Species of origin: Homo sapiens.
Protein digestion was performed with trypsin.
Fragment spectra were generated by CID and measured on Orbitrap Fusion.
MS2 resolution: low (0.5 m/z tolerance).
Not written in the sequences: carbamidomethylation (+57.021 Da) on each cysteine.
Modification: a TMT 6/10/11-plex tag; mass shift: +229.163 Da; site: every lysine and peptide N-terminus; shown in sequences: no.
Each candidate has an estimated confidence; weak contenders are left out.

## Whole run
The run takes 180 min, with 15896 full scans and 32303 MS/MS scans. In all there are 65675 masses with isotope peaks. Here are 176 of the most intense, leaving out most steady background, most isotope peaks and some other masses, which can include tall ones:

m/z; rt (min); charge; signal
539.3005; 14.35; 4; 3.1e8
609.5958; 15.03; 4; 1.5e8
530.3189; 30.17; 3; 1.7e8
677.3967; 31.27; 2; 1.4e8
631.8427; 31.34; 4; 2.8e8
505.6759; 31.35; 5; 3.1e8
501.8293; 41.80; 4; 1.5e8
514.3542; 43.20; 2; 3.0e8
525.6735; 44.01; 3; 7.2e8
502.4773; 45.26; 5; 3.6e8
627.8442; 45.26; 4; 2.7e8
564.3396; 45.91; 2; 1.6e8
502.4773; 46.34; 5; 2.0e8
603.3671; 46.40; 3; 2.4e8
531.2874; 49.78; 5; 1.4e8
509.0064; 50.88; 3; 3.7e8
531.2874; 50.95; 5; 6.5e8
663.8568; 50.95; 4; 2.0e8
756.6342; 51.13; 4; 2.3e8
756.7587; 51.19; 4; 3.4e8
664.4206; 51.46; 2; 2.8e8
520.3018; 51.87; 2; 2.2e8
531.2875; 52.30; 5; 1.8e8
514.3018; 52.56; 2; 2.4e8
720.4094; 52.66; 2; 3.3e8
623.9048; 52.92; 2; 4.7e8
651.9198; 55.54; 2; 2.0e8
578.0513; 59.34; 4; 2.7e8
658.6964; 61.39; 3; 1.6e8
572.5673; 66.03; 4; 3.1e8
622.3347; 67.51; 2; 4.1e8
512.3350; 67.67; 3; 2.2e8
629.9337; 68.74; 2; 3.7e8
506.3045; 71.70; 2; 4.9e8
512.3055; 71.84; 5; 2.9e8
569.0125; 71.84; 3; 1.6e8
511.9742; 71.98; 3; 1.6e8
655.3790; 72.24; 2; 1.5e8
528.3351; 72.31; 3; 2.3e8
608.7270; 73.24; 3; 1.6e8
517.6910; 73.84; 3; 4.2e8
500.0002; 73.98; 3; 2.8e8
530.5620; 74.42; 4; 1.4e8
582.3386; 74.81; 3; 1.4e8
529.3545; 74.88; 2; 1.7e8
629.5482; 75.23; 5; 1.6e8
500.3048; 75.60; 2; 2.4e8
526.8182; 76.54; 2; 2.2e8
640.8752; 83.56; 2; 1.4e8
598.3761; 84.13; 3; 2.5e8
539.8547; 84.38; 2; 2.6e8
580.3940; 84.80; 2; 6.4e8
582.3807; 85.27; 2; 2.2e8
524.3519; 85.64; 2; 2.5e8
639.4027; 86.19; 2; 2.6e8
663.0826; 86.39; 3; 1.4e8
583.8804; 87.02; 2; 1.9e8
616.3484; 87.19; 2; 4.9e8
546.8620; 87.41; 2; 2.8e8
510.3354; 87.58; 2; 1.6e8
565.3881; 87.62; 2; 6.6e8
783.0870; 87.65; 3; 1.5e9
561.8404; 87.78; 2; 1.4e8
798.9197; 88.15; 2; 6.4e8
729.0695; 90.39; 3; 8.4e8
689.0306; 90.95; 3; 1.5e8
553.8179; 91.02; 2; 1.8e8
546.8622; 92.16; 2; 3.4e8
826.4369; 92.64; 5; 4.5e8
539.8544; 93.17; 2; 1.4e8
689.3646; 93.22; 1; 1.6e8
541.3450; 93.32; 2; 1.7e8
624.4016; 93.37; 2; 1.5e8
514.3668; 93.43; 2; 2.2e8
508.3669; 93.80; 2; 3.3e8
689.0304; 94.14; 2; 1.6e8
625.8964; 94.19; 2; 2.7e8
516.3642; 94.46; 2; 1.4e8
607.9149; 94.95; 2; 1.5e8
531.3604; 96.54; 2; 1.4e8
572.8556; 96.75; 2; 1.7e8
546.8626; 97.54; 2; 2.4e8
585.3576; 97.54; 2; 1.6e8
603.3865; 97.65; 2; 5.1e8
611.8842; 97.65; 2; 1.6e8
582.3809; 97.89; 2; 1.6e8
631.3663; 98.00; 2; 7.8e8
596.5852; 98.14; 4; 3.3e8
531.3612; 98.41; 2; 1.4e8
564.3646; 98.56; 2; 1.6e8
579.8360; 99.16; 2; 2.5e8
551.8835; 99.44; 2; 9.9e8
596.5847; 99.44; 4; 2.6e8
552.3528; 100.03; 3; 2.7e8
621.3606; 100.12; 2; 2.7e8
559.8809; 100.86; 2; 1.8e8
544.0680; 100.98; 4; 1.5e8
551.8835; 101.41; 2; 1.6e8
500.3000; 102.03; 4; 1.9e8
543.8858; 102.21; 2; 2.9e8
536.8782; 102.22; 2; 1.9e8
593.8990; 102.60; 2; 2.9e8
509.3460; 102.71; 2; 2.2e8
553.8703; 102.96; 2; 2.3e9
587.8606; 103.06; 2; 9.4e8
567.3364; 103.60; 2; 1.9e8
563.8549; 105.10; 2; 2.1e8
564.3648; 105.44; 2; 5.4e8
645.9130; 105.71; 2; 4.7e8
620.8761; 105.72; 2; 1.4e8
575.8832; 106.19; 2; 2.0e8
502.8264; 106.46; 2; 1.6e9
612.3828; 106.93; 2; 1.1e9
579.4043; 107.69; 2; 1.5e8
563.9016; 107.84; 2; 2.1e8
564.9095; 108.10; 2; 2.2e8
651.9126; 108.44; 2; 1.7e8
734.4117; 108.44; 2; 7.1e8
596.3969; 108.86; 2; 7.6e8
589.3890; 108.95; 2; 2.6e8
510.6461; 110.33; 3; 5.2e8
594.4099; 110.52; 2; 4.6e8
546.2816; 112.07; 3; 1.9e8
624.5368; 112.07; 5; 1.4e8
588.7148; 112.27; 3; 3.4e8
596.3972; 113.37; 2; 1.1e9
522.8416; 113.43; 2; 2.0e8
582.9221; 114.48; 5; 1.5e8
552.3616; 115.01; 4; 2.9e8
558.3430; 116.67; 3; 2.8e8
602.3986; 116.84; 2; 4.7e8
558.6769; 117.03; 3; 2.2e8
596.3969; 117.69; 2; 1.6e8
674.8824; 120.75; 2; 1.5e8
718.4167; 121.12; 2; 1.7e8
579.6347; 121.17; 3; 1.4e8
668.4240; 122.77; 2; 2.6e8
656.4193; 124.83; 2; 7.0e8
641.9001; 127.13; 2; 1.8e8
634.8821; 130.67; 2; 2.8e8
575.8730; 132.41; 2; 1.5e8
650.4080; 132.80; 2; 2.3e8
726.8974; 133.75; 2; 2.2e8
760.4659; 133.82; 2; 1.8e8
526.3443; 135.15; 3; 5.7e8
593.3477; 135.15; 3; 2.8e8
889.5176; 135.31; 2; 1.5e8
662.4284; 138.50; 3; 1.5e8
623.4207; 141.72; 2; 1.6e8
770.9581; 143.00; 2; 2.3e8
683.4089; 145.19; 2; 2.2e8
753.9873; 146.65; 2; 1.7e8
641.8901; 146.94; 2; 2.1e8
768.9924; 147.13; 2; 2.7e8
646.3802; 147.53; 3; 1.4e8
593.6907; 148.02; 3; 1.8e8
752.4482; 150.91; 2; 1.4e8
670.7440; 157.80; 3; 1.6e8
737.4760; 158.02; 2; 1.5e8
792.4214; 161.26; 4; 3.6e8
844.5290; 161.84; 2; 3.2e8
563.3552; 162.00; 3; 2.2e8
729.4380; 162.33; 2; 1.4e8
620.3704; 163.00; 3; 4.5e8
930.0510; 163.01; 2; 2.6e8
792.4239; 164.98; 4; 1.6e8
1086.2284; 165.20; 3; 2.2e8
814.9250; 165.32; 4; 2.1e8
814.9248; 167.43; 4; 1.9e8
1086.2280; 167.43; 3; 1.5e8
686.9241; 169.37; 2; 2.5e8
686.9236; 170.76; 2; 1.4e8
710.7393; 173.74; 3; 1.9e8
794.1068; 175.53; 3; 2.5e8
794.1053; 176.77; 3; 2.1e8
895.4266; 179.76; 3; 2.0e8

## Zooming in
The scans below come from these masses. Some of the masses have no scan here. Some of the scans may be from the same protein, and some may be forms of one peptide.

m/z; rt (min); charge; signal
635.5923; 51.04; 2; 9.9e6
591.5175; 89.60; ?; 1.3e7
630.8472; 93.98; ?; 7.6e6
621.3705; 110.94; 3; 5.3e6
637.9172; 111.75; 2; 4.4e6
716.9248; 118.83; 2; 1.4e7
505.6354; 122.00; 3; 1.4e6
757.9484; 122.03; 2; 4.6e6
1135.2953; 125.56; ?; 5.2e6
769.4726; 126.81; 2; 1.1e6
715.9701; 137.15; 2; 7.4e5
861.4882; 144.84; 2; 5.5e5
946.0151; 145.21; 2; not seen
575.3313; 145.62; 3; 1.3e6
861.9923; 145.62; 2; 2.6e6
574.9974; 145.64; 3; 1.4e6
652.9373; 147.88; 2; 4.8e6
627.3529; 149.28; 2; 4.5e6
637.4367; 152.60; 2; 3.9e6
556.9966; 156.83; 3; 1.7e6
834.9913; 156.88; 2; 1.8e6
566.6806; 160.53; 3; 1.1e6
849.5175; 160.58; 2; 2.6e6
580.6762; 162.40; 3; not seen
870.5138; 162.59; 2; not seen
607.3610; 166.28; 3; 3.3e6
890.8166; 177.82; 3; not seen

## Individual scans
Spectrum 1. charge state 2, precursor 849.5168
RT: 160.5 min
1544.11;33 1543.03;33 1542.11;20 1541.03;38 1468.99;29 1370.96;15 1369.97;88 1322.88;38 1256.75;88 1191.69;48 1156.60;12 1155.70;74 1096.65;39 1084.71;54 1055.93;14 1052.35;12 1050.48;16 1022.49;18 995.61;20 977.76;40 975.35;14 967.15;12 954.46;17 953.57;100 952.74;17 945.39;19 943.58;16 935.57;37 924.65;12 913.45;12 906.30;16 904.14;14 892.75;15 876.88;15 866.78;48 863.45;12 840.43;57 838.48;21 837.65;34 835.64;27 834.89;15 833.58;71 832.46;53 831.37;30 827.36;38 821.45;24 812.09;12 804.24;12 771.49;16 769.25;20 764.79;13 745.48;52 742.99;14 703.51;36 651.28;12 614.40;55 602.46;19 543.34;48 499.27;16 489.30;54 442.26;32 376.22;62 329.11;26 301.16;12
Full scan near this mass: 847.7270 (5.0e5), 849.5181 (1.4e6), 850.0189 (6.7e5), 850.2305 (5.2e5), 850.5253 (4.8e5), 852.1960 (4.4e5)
Labelled peaks:
m/z 376.22: y1 +K
m/z 489.30: y2 +L
m/z 602.46: y3 +I
m/z 703.51: y4 +T
m/z 866.78: y5 +Y
m/z 953.57: y6 +S
m/z 1084.71: y7 +M
m/z 1155.70: y8 +A
m/z 1256.75: y9 +T
m/z 1369.97: y10 +L
m/z 442.26: b2 +VL
m/z 543.34: b3 +T
m/z 614.40: b4 +A
m/z 745.48: b5 +M
m/z 832.46: b6 +S
m/z 995.61: b7 +Y
m/z 1096.65: b8 +T
m/z 1322.88: b10 +IL
m/z 1191.69: b9-H2O
m/z 301.16: a1
m/z 840.43: p-H2O++
m/z 954.46: y6 iso1
m/z 1156.60: y8 iso1
m/z 1370.96: y10 iso1
Candidates: {"VLTAMSYTILK": "near certain, 99%"}
From: USP6 N-terminal-like protein (USP6NL, Q92738)

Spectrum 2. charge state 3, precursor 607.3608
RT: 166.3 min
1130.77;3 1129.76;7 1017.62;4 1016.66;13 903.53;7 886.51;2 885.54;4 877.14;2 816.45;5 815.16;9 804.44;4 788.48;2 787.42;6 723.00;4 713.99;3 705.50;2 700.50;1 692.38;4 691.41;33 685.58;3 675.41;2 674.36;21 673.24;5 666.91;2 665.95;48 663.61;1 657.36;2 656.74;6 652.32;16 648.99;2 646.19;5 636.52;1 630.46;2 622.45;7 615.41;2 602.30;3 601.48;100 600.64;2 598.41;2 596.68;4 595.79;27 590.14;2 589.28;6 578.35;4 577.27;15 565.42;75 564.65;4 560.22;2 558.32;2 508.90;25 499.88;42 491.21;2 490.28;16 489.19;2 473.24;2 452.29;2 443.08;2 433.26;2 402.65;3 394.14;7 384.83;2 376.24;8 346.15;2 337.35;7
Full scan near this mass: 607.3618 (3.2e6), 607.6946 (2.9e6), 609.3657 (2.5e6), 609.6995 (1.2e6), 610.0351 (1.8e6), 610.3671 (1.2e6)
Labelled peaks:
m/z 376.24: y1 +K
m/z 490.28: y2 +N
m/z 577.27: y3 +S
m/z 691.41: y4 +N
m/z 804.44: y5 +I
m/z 595.79: y8++ +WSL
m/z 652.32: y9++ +L
m/z 630.46: b4
m/z 816.45: b5 +W
m/z 903.53: b6 +S
m/z 452.29: b6++
m/z 1016.66: b7 +L
m/z 508.90: b7++
m/z 1129.76: b8 +I
m/z 565.42: b8++
m/z 622.45: b9++ +N
m/z 665.95: b10++ +S
m/z 723.00: b11++ +N
m/z 674.36: y4-NH3
m/z 787.42: y5-NH3
m/z 885.54: b6-H2O
m/z 499.88: b7-H2O++
m/z 713.99: b11-H2O++
m/z 601.48: p-H2O+++
m/z 491.21: y2 iso1
m/z 578.35: y3 iso1
m/z 675.41: y4-NH3 iso1
m/z 692.38: y4 iso1
m/z 886.51: b6-H2O iso1
m/z 1017.62: b7 iso1
m/z 1130.77: b8 iso1
Candidates: {"TVSLWSLINSNK": "near certain, 99%"}
From: Myotubularin (MTM1, Q13496)

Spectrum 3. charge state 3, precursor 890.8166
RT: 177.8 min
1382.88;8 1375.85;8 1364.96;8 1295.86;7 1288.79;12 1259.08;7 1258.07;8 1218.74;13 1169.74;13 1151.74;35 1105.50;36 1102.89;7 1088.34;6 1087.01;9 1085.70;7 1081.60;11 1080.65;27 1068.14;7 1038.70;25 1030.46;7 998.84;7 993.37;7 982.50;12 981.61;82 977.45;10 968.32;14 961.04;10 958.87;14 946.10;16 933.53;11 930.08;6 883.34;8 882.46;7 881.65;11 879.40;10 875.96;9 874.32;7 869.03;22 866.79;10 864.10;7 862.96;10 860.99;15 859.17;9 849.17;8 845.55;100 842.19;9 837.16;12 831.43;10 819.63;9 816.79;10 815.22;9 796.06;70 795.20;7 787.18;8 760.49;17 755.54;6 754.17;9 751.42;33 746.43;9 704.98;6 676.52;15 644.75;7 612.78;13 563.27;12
Labelled peaks:
m/z 981.61: y9
m/z 1080.65: y10 +V
m/z 1151.74: y11 +A
m/z 1288.79: y12 +H
m/z 1375.85: y13 +S
m/z 866.79: y16++ +VWA
m/z 1038.70: b8
m/z 1295.86: b10 +WA
m/z 1382.88: b11 +S
m/z 760.49: b12++ +H
m/z 796.06: b13++ +A
m/z 845.55: b14++ +V
m/z 1068.14: b19++
m/z 751.42: b12-H2O++
m/z 787.18: b13-H2O++
m/z 982.50: y9 iso1
m/z 1081.60: y10 iso1
Candidates: {"PSQVLQGVWASHAVPSGFGFTLR": "very likely, 90%"}
From: Integrin alpha-8 (ITGA8, P53708)

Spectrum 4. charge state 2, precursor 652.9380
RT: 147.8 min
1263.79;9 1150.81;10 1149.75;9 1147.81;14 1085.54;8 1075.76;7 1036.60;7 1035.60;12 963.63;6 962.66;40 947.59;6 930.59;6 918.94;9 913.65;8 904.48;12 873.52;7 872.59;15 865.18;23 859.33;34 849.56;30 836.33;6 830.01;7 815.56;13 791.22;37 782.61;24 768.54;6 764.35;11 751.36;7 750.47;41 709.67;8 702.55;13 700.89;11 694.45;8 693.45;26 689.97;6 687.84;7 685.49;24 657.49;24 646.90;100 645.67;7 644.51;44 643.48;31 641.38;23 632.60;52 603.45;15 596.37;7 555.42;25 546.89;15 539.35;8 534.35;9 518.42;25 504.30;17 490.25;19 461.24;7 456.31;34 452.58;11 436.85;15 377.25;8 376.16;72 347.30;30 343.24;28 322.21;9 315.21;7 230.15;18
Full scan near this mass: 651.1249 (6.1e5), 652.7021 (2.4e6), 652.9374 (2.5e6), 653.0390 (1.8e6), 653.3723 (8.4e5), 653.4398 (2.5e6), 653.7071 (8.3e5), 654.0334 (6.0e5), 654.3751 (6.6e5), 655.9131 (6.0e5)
Labelled peaks:
m/z 376.16: y1 +K
m/z 490.25: y2 +N
m/z 849.56: y5 +FVL
m/z 962.66: y6 +I
m/z 343.24: b1 +L
m/z 456.31: b2 +I
m/z 815.56: b5 +FVL
m/z 315.21: a1
m/z 603.45: y3 or b3
m/z 702.55: b4 or y4
m/z 643.48: p-H2O++
m/z 377.25: y1 iso1
m/z 963.63: y6 iso1
Candidates: {"LIFVLNK": "near certain, 98%"}
From: Nucleolar GTP-binding protein 2 (GNL2, Q13823)

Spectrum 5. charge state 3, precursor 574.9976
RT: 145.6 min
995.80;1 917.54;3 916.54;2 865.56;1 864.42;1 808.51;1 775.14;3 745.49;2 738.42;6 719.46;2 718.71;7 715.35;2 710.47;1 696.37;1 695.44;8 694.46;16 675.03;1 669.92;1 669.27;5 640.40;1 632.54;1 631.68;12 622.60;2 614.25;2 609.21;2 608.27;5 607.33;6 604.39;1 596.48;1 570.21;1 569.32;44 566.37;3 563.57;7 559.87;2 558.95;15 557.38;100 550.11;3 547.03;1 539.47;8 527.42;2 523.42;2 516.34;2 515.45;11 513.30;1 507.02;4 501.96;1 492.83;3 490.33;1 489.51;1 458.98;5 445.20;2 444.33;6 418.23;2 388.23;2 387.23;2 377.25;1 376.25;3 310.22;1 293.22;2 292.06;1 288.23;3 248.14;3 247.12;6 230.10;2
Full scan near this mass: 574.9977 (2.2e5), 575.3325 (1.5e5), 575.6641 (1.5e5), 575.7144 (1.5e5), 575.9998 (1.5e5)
Labelled peaks:
m/z 288.23: y2 +IR
m/z 444.33: y4 +GV
m/z 607.33: y5 +Y
m/z 694.46: y6 +S
m/z 527.42: b3 +AIL
m/z 916.54: b7
m/z 458.98: b7++
m/z 515.45: b8++ +L
m/z 558.95: b9++ +S
m/z 718.71: b12++ +YGV
m/z 775.14: b13++ +I
m/z 631.68: b10-H2O++
m/z 569.32: p-H2O+++
m/z 445.20: y4 iso1
m/z 695.44: y6 iso1
Candidates: {"AILSMNGLSYGVIR": "near certain, 99%"}
From: Disco-interacting protein 2 homolog B (DIP2B, Q9P265)

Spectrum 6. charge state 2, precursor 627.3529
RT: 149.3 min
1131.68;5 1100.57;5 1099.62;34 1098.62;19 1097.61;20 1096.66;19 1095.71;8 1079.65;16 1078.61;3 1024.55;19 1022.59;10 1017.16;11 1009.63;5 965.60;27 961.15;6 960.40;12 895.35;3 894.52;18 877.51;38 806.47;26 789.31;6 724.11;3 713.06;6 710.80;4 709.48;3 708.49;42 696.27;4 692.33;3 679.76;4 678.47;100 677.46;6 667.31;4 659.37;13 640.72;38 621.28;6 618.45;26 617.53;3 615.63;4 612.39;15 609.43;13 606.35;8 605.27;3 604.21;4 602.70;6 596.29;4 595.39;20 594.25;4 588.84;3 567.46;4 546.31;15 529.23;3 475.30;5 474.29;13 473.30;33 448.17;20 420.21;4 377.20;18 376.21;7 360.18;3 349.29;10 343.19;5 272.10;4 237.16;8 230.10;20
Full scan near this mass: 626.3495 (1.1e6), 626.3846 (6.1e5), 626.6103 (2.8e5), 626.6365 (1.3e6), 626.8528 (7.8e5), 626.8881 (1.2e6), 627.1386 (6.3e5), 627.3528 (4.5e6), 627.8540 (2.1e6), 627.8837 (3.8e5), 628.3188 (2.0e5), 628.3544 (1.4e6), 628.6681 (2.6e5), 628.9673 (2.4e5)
Labelled peaks:
m/z 360.18: y4
m/z 546.31: y5 +W
m/z 659.37: y6 +L
m/z 806.47: y7 +F
m/z 877.51: y8 +A
m/z 377.20: b1 +F
m/z 448.17: b2 +A
m/z 595.39: b3 +F
m/z 708.49: b4 +L
m/z 894.52: b5 +W
m/z 965.60: b6 +A
m/z 1022.59: b7 +G
m/z 1079.65: b8 +G
m/z 272.10: y3-NH3
m/z 343.19: y4-NH3
m/z 529.23: y5-NH3
m/z 349.29: a1
m/z 567.46: a3
m/z 618.45: p-H2O++
m/z 596.29: b3 iso1
m/z 709.48: b4 iso1
m/z 895.35: b5 iso1
Candidates: {"FAFLWAGGR": "near certain, 99%"}
From: Heterogeneous nuclear ribonucleoprotein U (HNRNPU, Q00839)

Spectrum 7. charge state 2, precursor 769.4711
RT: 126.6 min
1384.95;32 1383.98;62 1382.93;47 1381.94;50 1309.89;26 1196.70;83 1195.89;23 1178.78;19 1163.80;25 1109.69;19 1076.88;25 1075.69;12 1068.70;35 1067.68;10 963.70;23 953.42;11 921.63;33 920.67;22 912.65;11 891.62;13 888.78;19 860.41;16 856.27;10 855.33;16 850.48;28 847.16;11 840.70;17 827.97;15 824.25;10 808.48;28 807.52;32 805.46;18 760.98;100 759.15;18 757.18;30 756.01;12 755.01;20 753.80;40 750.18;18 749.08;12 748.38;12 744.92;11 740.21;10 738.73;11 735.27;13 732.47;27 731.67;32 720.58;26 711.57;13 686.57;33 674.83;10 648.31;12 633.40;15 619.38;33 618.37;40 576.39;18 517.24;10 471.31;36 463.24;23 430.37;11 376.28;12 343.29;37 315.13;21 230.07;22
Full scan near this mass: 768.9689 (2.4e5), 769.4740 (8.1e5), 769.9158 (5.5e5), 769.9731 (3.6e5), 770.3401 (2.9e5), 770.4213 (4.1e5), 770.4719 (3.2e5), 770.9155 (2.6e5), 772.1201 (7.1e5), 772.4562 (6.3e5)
Labelled peaks:
m/z 376.28: y1 +K
m/z 463.24: y2 +S
m/z 576.39: y3 +L
m/z 633.40: y4 +G
m/z 720.58: y5 +S
m/z 807.52: y6 +S
m/z 920.67: y7 +I
m/z 1067.68: y8 +F
m/z 343.29: b1 +L
m/z 471.31: b2 +Q
m/z 618.37: b3 +F
m/z 731.67: b4 +I
m/z 1075.69: b8
Candidates: {"LQFISSGLSK": "near certain, 99%"}
From: Aconitate hydratase, mitochondrial (ACO2, Q99798)

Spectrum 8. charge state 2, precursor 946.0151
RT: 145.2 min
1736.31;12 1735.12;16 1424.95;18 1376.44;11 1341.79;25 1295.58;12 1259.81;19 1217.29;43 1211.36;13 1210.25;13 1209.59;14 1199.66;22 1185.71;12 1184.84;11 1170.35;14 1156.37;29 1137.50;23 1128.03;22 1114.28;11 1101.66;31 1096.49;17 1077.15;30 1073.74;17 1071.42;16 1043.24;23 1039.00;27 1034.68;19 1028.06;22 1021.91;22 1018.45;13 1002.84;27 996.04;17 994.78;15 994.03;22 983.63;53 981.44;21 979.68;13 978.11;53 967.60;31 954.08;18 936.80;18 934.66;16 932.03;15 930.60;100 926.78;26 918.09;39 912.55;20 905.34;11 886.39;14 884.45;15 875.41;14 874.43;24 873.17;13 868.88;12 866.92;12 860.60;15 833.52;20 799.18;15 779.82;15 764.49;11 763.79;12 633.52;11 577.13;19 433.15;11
Labelled peaks:
m/z 633.52: y4
m/z 874.43: y7 +GLA
m/z 1184.84: y9 +YF
m/z 875.41: y7 iso1
Candidates: {"TGGMMYFGLAGVTK": "very likely, 90%"}
From: Disco-interacting protein 2 homolog B (DIP2B, Q9P265)

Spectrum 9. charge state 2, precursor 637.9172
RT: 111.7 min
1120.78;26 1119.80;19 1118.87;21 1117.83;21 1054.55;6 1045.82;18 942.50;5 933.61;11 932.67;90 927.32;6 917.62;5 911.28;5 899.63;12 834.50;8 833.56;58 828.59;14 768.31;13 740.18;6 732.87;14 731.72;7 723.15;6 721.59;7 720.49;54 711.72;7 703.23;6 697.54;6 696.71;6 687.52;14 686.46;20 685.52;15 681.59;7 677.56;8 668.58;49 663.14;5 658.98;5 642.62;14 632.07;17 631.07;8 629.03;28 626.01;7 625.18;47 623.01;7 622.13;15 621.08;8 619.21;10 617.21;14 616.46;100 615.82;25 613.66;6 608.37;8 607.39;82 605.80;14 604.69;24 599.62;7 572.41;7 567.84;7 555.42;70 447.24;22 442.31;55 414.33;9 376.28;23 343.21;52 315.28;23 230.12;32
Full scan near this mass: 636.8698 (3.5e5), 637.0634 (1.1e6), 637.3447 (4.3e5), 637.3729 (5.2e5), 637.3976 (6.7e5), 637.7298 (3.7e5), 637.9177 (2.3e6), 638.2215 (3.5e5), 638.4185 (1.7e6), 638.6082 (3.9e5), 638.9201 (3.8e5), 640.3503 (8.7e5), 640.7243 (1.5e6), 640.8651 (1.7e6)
Labelled peaks:
m/z 376.28: y1 +K
m/z 447.24: y2 +A
m/z 607.39: y3 +C
m/z 720.49: y4 +I
m/z 833.56: y5 +L
m/z 932.67: y6 +V
m/z 343.21: b1 +I
m/z 442.31: b2 +V
m/z 555.42: b3 +L
m/z 668.58: b4 +I
m/z 828.59: b5 +C
m/z 899.63: b6 +A
m/z 315.28: a1
m/z 414.33: a2
m/z 629.03: p-H2O++
m/z 608.37: y3 iso1
m/z 721.59: y4 iso1
m/z 834.50: y5 iso1
m/z 933.61: y6 iso1
Candidates: {"IVLICAK": "near certain, 99%"}
From: CDK5 and ABL1 enzyme substrate 2 (CABLES2, Q9BTV7)

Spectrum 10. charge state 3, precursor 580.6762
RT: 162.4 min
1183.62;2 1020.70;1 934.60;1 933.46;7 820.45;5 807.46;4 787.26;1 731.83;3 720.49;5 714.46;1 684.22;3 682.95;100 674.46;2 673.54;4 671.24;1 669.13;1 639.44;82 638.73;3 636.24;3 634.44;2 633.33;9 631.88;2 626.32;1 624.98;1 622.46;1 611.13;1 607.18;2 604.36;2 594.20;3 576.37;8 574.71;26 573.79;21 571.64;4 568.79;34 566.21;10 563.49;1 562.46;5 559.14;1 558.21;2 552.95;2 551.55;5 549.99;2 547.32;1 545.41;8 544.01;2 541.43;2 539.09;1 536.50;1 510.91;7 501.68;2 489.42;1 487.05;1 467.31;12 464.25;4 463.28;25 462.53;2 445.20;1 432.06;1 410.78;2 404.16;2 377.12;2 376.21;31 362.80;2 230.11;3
Against scan 7, the neutral mass is about 202.08 Da heavier. Recurring here: scan 7's y1, y2, y3, y4 and y6. Shifted by that mass: that scan's b1 to 545.41 (b3 here), b2 to 673.54 (b4 here), b3 to 820.45 (b5 here), b4 to 933.46 (b6 here).
Labelled peaks:
m/z 376.21: y1 +K
m/z 463.28: y2 +S
m/z 576.37: y3 +L
m/z 633.33: y4 +G
m/z 807.46: y6 +SS
m/z 545.41: b3 +AML
m/z 673.54: b4 +Q
m/z 820.45: b5 +F
m/z 933.46: b6 +I
m/z 467.31: b6++
m/z 510.91: b7++ +S
m/z 639.44: b10++ +SGL
m/z 682.95: b11++ +S
m/z 573.79: b9-H2O++
m/z 574.71: p-H2O+++
m/z 377.12: y1 iso1
m/z 464.25: y2 iso1
m/z 634.44: y4 iso1
m/z 674.46: b4 iso1
m/z 934.60: b6 iso1
Candidates: {"AMLQFISSGLSK": "near certain, 99%"}
From: Aconitate hydratase, mitochondrial (ACO2, Q99798)

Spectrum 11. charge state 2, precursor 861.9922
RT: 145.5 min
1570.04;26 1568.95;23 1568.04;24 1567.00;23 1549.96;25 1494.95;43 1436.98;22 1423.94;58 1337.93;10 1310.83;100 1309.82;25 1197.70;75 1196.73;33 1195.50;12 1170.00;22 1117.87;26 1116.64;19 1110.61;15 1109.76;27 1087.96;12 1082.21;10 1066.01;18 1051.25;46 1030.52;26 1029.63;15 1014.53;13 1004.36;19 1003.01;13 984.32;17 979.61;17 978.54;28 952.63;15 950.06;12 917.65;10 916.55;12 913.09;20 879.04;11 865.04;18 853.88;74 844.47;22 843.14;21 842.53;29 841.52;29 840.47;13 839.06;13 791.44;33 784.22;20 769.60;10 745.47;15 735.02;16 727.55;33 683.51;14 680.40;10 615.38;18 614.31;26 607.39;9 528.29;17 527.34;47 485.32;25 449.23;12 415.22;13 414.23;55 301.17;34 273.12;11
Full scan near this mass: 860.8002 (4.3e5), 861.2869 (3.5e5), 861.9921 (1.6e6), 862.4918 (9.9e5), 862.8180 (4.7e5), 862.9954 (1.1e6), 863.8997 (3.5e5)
Same neutral mass as scan 5, in a different charge state and at about the same time. Recurring here: scan 5's b3, b7 and y5.
Labelled peaks:
m/z 607.39: y5
m/z 978.54: y9
m/z 1109.76: y10 +M
m/z 1196.73: y11 +S
m/z 1309.82: y12 +L
m/z 301.17: b1 +A
m/z 414.23: b2 +I
m/z 527.34: b3 +L
m/z 614.31: b4 +S
m/z 745.47: b5 +M
m/z 916.55: b7 +NG
m/z 1029.63: b8 +L
m/z 1116.64: b9 +S
m/z 727.55: b5-H2O
m/z 841.52: b6-H2O
m/z 273.12: a1
m/z 853.88: p-NH3++
m/z 415.22: b2 iso1
m/z 528.29: b3 iso1
m/z 979.61: y9 iso1
m/z 1110.61: y10 iso1
Candidates: {"AILSMNGLSYGVIR": "near certain, 99%"}
From: Disco-interacting protein 2 homolog B (DIP2B, Q9P265)

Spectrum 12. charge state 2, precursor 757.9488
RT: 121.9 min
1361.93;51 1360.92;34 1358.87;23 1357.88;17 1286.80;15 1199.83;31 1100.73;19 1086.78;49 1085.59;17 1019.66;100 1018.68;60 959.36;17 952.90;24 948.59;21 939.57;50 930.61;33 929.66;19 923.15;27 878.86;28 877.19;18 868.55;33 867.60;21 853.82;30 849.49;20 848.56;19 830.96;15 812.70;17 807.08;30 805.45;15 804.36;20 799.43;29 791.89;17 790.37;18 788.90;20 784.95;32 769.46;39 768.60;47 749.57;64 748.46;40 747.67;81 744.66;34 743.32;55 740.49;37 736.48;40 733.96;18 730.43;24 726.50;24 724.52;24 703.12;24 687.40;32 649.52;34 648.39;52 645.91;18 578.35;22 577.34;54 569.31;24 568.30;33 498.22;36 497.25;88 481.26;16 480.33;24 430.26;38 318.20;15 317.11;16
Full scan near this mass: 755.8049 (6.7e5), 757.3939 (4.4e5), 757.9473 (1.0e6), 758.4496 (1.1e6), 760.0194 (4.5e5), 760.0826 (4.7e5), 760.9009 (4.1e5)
Labelled peaks:
m/z 497.25: y5
m/z 568.30: y6 +A
m/z 768.60: y8 +TV
m/z 867.60: y9 +V
m/z 1085.59: y11 +FA
m/z 317.11: b1 +S
m/z 430.26: b2 +L
m/z 577.34: b3 +F
m/z 648.39: b4 +A
m/z 848.56: b6 +VT
m/z 1018.68: b8 +VA
m/z 480.33: y5-NH3
m/z 849.49: y9-H2O
m/z 730.43: b5-NH3
m/z 498.22: y5 iso1
m/z 578.35: b3 iso1
Candidates: {"SLFAVTVAPPGAR": "near certain, 99%"}
From: Heterogeneous nuclear ribonucleoprotein U (HNRNPU, Q00839)

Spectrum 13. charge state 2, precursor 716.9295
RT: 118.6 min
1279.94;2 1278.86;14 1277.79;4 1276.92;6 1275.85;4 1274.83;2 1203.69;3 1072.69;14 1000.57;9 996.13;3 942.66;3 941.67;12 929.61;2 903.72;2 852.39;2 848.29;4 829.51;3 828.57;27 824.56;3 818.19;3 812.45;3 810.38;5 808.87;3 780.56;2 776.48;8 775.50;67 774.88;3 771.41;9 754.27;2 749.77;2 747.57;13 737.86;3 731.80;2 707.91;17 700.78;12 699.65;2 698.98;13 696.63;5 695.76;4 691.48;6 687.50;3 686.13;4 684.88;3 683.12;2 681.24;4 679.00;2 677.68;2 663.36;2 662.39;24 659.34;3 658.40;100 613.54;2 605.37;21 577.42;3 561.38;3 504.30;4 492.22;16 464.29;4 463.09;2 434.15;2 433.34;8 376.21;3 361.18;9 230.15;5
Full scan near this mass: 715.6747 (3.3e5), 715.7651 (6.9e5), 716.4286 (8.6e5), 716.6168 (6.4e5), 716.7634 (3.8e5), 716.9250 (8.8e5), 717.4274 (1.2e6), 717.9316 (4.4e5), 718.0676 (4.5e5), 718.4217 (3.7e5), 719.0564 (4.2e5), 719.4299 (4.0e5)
Labelled peaks:
m/z 376.21: y1 +K
m/z 433.34: y2 +G
m/z 504.30: y3 +A
m/z 561.38: y4 +G
m/z 658.40: y5 +P
m/z 771.41: y6 +L
m/z 828.57: y7 +G
m/z 941.67: y8 +I
m/z 1072.69: y9 +M
m/z 361.18: b1 +M
m/z 492.22: b2 +M
m/z 605.37: b3 +I
m/z 662.39: b4 +G
m/z 775.50: b5 +L
m/z 929.61: b7 +PG
m/z 1000.57: b8 +A
m/z 464.29: a2
m/z 577.42: a3
m/z 747.57: a5
m/z 707.91: p-H2O++
m/z 434.15: y2 iso1
m/z 659.34: y5 iso1
m/z 663.36: b4 iso1
m/z 776.48: b5 iso1
m/z 829.51: y7 iso1
m/z 942.66: y8 iso1
Candidates: {"MMIGLPGAGK": "very likely, 90%"}
From: Heterogeneous nuclear ribonucleoprotein U (HNRNPU, Q00839)

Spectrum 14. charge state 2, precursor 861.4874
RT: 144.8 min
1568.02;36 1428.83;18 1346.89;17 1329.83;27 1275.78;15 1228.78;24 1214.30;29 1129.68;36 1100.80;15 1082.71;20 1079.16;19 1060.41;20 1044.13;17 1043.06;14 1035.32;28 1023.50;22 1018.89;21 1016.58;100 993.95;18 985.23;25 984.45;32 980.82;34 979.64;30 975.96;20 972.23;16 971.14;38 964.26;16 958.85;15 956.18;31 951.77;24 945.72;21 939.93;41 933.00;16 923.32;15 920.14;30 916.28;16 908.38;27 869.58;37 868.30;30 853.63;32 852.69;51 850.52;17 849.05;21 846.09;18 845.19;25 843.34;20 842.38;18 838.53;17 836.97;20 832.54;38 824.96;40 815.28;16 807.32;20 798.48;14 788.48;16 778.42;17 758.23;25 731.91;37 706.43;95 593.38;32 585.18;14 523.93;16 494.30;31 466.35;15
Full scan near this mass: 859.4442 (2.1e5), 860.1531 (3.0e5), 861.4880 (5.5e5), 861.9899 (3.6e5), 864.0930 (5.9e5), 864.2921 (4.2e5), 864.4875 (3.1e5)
Labelled peaks:
m/z 869.58: y5
m/z 1016.58: y6 +F
m/z 1129.68: y7 +L
m/z 1228.78: y8 +V
m/z 1329.83: y9 +T
m/z 494.30: b2 +YT
m/z 593.38: b3 +V
m/z 1275.78: b8
m/z 466.35: a2
m/z 706.43: y4 or b4
m/z 852.69: p-H2O++
Candidates: {"YTVLFYQMAK": "near certain, 99%"}
From: Zinc finger MYM-type protein 4 (ZMYM4, Q5VZL5)

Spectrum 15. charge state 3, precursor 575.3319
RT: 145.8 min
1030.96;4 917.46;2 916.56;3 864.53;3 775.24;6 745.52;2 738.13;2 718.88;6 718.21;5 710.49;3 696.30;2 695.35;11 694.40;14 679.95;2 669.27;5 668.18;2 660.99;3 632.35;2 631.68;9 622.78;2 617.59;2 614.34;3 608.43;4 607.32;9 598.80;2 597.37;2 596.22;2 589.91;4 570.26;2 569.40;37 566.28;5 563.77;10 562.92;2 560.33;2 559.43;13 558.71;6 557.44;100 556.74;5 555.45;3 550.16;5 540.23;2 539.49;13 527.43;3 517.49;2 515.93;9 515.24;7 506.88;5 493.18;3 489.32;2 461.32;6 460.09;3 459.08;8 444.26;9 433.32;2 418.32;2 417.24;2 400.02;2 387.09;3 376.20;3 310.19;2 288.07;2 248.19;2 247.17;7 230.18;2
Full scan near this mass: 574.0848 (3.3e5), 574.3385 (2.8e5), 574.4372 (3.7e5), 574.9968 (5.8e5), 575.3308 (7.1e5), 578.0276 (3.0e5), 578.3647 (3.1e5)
Labelled peaks:
m/z 288.07: y2 +IR
m/z 444.26: y4 +GV
m/z 607.32: y5 +Y
m/z 694.40: y6 +S
m/z 864.53: y8 +GL
m/z 555.45: y10++ +MN
m/z 527.43: b3 +AIL
m/z 614.34: b4 +S
m/z 916.56: b7 +MNG
m/z 459.08: b7++
m/z 515.24: b8++ +L
m/z 569.40: p-H2O+++
m/z 608.43: y5 iso1
m/z 917.46: b7 iso1
Candidates: {"AILSMNGLSYGVIR picked at isotope +1": "very likely, 95%", "AILSMN(+0.98)GLSYGVIR": "long shot, 5%"}
From: Disco-interacting protein 2 homolog B (DIP2B, Q9P265)

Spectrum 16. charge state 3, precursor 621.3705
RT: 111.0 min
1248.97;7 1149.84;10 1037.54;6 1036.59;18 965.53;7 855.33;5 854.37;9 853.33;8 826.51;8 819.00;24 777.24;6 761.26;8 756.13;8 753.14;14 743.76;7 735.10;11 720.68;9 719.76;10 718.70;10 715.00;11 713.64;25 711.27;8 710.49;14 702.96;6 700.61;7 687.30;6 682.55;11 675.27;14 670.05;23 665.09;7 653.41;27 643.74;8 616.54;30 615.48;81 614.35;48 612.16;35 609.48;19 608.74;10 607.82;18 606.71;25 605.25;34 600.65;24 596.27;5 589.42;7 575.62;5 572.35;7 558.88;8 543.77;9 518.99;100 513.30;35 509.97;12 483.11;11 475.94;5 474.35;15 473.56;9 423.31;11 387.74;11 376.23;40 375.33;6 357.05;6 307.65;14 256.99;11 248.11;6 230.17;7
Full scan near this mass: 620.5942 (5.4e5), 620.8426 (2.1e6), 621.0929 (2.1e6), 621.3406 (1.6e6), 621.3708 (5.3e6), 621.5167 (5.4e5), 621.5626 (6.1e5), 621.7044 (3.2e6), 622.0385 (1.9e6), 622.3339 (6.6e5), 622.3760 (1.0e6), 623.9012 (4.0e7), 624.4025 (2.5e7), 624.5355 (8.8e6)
Labelled peaks:
m/z 376.23: y1 +K
m/z 513.30: y2 +H
m/z 614.35: y3 +T
m/z 307.65: y3++
m/z 826.51: y5 +LV
m/z 605.25: y9++
m/z 653.41: b3 +FLY
m/z 965.53: b6 +PTN
m/z 483.11: b6++
m/z 1036.59: b7 +A
m/z 518.99: b7++
m/z 575.62: b8++ +L
m/z 675.27: b10++ +VT
m/z 474.35: b6-H2O++
m/z 509.97: b7-H2O++
m/z 735.10: b11-H2O++ or y11-NH3++
m/z 615.48: p-H2O+++
m/z 1037.54: b7 iso1
Candidates: {"FLYPTNALVTHK": "near certain, 99%"}
From: CDK5 and ABL1 enzyme substrate 2 (CABLES2, Q9BTV7)

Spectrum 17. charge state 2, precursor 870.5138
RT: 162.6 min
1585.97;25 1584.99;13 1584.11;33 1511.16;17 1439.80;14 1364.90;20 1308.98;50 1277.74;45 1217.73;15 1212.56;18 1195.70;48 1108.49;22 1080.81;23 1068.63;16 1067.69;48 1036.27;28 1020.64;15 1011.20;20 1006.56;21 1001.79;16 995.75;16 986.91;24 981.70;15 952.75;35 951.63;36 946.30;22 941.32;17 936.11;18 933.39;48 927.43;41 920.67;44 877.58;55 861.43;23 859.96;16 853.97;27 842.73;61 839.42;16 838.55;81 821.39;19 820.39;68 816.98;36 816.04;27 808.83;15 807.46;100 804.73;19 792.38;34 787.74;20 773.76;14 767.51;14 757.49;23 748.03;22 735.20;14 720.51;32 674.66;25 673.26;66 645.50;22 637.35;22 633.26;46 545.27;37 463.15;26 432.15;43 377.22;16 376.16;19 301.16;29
The same neutral mass as scan 10, in a different charge state and at about the same time. Shared peaks include that scan's b3, b4, b5, b6, y1, y2, y4 and y6.
Labelled peaks:
m/z 376.16: y1 +K
m/z 463.15: y2 +S
m/z 633.26: y4 +GL
m/z 720.51: y5 +S
m/z 807.46: y6 +S
m/z 920.67: y7 +I
m/z 1067.69: y8 +F
m/z 1195.70: y9 +Q
m/z 1308.98: y10 +L
m/z 1439.80: y11 +M
m/z 301.16: b1 +A
m/z 432.15: b2 +M
m/z 545.27: b3 +L
m/z 673.26: b4 +Q
m/z 820.39: b5 +F
m/z 933.39: b6 +I
m/z 1020.64: b7 +S
m/z 1277.74: b10 +SGL
m/z 1364.90: b11 +S
m/z 645.50: a4
m/z 861.43: p-H2O++
m/z 821.39: b5 iso1
m/z 1068.63: y8 iso1
Candidates: {"AMLQFISSGLSK": "near certain, 99%"}
From: Aconitate hydratase, mitochondrial (ACO2, Q99798)

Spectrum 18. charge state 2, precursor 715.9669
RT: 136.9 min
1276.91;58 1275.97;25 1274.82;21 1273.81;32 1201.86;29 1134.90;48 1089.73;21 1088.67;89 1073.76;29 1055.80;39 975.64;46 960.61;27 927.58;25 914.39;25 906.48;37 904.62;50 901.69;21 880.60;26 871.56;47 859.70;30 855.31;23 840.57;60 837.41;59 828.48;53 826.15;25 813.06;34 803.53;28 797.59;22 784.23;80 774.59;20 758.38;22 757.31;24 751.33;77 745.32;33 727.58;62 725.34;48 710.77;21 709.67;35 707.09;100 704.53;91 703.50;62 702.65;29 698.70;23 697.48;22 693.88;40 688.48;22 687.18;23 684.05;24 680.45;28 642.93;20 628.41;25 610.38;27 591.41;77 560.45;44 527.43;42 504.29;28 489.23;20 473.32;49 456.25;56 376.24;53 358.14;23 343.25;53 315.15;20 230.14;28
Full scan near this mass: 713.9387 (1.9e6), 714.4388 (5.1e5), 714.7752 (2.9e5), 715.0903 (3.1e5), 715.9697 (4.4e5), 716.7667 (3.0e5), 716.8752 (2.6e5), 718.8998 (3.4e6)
Labelled peaks:
m/z 376.24: y1 +K
m/z 504.29: y2 +Q
m/z 591.41: y3 +S
m/z 704.53: y4 +L
m/z 803.53: y5 +V
m/z 904.62: y6 +T
m/z 975.64: y7 +A
m/z 1088.67: y8 +L
m/z 343.25: b1 +L
m/z 456.25: b2 +L
m/z 527.43: b3 +A
m/z 628.41: b4 +T
m/z 727.58: b5 +V
m/z 840.57: b6 +L
m/z 927.58: b7 +S
m/z 1055.80: b8 +Q
m/z 610.38: b4-H2O
m/z 315.15: a1
m/z 707.09: p-H2O++
m/z 1089.73: y8 iso1
Candidates: {"LLATVLSQK": "very likely, 90%"}
From: Caskin-1 (CASKIN1, Q8WXD9)

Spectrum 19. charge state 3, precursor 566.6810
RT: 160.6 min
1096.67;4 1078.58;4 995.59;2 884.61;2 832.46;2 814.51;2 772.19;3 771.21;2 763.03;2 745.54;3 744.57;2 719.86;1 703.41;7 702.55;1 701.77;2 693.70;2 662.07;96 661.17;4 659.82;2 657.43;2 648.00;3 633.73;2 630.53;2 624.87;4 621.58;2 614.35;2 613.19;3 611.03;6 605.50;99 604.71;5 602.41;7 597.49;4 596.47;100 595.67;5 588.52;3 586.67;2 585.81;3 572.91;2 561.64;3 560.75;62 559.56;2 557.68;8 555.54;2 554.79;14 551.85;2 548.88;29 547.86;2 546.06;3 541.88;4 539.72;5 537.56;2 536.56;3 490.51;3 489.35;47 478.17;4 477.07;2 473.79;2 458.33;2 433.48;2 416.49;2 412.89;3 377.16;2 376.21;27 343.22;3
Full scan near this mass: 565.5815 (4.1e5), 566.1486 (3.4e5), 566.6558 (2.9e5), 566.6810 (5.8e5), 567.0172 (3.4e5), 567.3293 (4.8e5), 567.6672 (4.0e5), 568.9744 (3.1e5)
The same neutral mass as scan 1, in a different charge state and at about the same time. The peaks in common include that scan's b5, b6, b7, b8, y1, y2, y3 and y4.
Labelled peaks:
m/z 376.21: y1 +K
m/z 489.35: y2 +L
m/z 602.41: y3 +I
m/z 703.41: y4 +T
m/z 745.54: b5
m/z 832.46: b6 +S
m/z 995.59: b7 +Y
m/z 1096.67: b8 +T
m/z 548.88: b8++
m/z 605.50: b9++ +I
m/z 662.07: b10++ +L
m/z 1078.58: b8-H2O
m/z 596.47: b9-H2O++ or b4-H2O
m/z 560.75: p-H2O+++
m/z 377.16: y1 iso1
m/z 490.51: y2 iso1
Candidates: {"VLTAMSYTILK": "near certain, 99%"}
From: USP6 N-terminal-like protein (USP6NL, Q92738)

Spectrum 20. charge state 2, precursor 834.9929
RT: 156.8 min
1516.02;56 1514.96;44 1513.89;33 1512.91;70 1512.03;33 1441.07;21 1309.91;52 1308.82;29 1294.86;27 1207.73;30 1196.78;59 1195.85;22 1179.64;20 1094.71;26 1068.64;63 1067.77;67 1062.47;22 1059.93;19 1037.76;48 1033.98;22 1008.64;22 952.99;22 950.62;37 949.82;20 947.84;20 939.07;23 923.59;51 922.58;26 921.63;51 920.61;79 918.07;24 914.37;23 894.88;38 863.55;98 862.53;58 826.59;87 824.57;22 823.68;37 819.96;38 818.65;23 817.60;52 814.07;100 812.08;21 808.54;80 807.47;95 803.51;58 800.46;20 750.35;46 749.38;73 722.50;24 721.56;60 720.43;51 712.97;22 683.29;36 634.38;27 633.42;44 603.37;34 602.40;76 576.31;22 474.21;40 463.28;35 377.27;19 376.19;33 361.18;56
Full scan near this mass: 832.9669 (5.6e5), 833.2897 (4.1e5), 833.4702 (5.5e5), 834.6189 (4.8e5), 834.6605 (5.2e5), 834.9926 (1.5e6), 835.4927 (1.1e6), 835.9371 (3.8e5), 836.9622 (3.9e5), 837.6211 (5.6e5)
Relative to scan 10, this peptide measures about 71.04 Da lighter. Shared peaks include scan 10's y1, y2, y3, y4 and y6. Shifted by that mass: scan 10's b3 to 474.21 (b2 here), b4 to 602.40 (b3 here), b5 to 749.38 (b4 here), b6 to 862.53 (b5 here).
Labelled peaks:
m/z 376.19: y1 +K
m/z 463.28: y2 +S
m/z 576.31: y3 +L
m/z 633.42: y4 +G
m/z 720.43: y5 +S
m/z 807.47: y6 +S
m/z 920.61: y7 +I
m/z 1067.77: y8 +F
m/z 1195.85: y9 +Q
m/z 1308.82: y10 +L
m/z 361.18: b1 +M
m/z 474.21: b2 +L
m/z 602.40: b3 +Q
m/z 749.38: b4 +F
m/z 862.53: b5 +I
m/z 603.37: b3 iso1
m/z 750.35: b4 iso1
m/z 921.63: y7 iso1
Candidates: {"MLQFISSGLSK": "near certain, 99%"}
From: Aconitate hydratase, mitochondrial (ACO2, Q99798)

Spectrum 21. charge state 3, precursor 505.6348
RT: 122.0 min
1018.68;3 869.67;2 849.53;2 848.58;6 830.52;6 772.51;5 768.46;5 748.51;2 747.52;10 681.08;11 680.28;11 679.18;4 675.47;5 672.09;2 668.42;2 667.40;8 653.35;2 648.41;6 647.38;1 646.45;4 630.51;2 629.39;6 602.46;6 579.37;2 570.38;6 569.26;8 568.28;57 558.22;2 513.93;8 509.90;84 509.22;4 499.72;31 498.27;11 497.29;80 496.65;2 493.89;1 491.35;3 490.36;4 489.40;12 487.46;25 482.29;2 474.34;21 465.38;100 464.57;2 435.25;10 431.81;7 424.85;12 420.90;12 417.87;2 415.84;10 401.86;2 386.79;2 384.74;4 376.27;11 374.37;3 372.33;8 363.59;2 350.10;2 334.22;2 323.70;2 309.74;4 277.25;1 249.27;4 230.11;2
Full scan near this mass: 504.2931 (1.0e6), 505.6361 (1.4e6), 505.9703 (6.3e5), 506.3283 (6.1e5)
The same neutral mass as scan 12, at another charge and at about the same time. The peaks in common include scan 12's b4, b6, b8, y5, y6 and y8.
Labelled peaks:
m/z 497.29: y5
m/z 249.27: y5++
m/z 568.28: y6 +A
m/z 667.40: y7 +V
m/z 768.46: y8 +T
m/z 384.74: y8++
m/z 648.41: b4
m/z 747.52: b5 +V
m/z 848.58: b6 +T
m/z 424.85: b6++
m/z 474.34: b7++ +V
m/z 1018.68: b8 +A
m/z 509.90: b8++
m/z 830.52: b6-H2O
m/z 415.84: b6-H2O++
m/z 465.38: b7-H2O++
m/z 499.72: p-H2O+++
m/z 498.27: y5 iso1
m/z 569.26: y6 iso1
m/z 668.42: y7 iso1
m/z 748.51: b5 iso1
m/z 849.53: b6 iso1
Candidates: {"SLFAVTVAPPGAR": "very likely, 90%"}
From: Heterogeneous nuclear ribonucleoprotein U (HNRNPU, Q00839)

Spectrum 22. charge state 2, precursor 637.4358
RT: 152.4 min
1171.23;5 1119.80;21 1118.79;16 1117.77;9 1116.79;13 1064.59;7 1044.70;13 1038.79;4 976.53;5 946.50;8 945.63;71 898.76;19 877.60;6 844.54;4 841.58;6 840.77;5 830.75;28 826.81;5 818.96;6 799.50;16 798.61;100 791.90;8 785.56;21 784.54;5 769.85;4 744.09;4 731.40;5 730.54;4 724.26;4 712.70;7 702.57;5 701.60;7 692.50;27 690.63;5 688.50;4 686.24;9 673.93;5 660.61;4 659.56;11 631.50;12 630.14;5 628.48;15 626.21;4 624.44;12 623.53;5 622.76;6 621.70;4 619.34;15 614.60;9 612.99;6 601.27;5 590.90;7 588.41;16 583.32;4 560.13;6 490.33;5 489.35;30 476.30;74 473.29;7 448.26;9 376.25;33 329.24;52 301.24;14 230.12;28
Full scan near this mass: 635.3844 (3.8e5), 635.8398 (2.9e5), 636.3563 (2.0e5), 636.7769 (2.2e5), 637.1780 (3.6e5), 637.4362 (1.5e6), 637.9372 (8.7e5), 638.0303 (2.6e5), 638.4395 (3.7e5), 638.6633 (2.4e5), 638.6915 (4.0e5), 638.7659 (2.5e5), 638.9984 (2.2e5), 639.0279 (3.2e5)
Labelled peaks:
m/z 376.25: y1 +K
m/z 489.35: y2 +I
m/z 588.41: y3 +V
m/z 701.60: y4 +L
m/z 798.61: y5 +P
m/z 945.63: y6 +F
m/z 473.29: y6++
m/z 329.24: b1 +V
m/z 476.30: b2 +F
m/z 785.56: b5 +PLV
m/z 301.24: a1
m/z 448.26: a2
m/z 628.48: p-H2O++
m/z 490.33: y2 iso1
m/z 799.50: y5 iso1
m/z 946.50: y6 iso1
Candidates: {"VFPLVIK": "near certain, 99%"}
From: Integrin alpha-8 (ITGA8, P53708)

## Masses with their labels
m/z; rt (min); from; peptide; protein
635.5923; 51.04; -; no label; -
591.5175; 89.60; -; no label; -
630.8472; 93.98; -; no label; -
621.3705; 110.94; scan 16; FLYPTNALVTHK; CABLES2
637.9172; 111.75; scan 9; IVLICAK; CABLES2
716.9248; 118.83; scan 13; MMIGLPGAGK; HNRNPU
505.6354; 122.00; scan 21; SLFAVTVAPPGAR; HNRNPU
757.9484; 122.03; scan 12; SLFAVTVAPPGAR; HNRNPU
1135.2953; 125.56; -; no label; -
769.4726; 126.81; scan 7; LQFISSGLSK; ACO2
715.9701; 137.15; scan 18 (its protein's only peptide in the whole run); LLATVLSQK; CASKIN1 (rests on one peptide)
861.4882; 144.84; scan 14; YTVLFYQMAK; ZMYM4
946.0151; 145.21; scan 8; TGGMMYFGLAGVTK; DIP2B
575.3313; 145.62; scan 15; AILSMNGLSYGVIR picked at isotope +1; DIP2B
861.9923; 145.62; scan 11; AILSMNGLSYGVIR; DIP2B
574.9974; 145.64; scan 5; AILSMNGLSYGVIR; DIP2B
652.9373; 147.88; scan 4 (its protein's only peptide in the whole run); LIFVLNK; GNL2 (rests on one peptide)
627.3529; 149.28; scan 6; FAFLWAGGR; HNRNPU
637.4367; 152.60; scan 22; VFPLVIK; ITGA8
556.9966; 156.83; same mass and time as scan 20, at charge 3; MLQFISSGLSK; ACO2
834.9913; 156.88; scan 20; MLQFISSGLSK; ACO2
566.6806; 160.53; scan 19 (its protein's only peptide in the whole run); VLTAMSYTILK; USP6NL (rests on one peptide)
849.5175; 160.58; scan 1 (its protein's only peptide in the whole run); VLTAMSYTILK; USP6NL (rests on one peptide)
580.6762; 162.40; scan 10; AMLQFISSGLSK; ACO2
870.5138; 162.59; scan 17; AMLQFISSGLSK; ACO2
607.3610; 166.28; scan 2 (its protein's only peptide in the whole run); TVSLWSLINSNK; MTM1 (rests on one peptide)
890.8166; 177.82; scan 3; PSQVLQGVWASHAVPSGFGFTLR; ITGA8

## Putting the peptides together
- Scans 3 and 22: 2 peptides of Integrin alpha-8 (ITGA8, P53708). These scans cover residues 433-455 and 567-573 of its 1063 residues.
- Scans 5, 8, 11 and 15: 2 peptides of Disco-interacting protein 2 homolog B (DIP2B, Q9P265). These scans cover residues 695-708 and 758-771 of its 1576 residues.
- Scans 6, 12, 13 and 21: 3 peptides of Heterogeneous nuclear ribonucleoprotein U (HNRNPU, Q00839). These scans cover residues 192-204, 316-324 and 501-510 of its 825 residues.
- Scans 7, 10, 17 and 20: 3 peptides of Aconitate hydratase, mitochondrial (ACO2, Q99798). These scans cover residues 106-117 of its 780 residues.
- Scans 9 and 16: 2 peptides of CDK5 and ABL1 enzyme substrate 2 (CABLES2, Q9BTV7). These scans cover residues 177-183 and 245-256 of its 478 residues.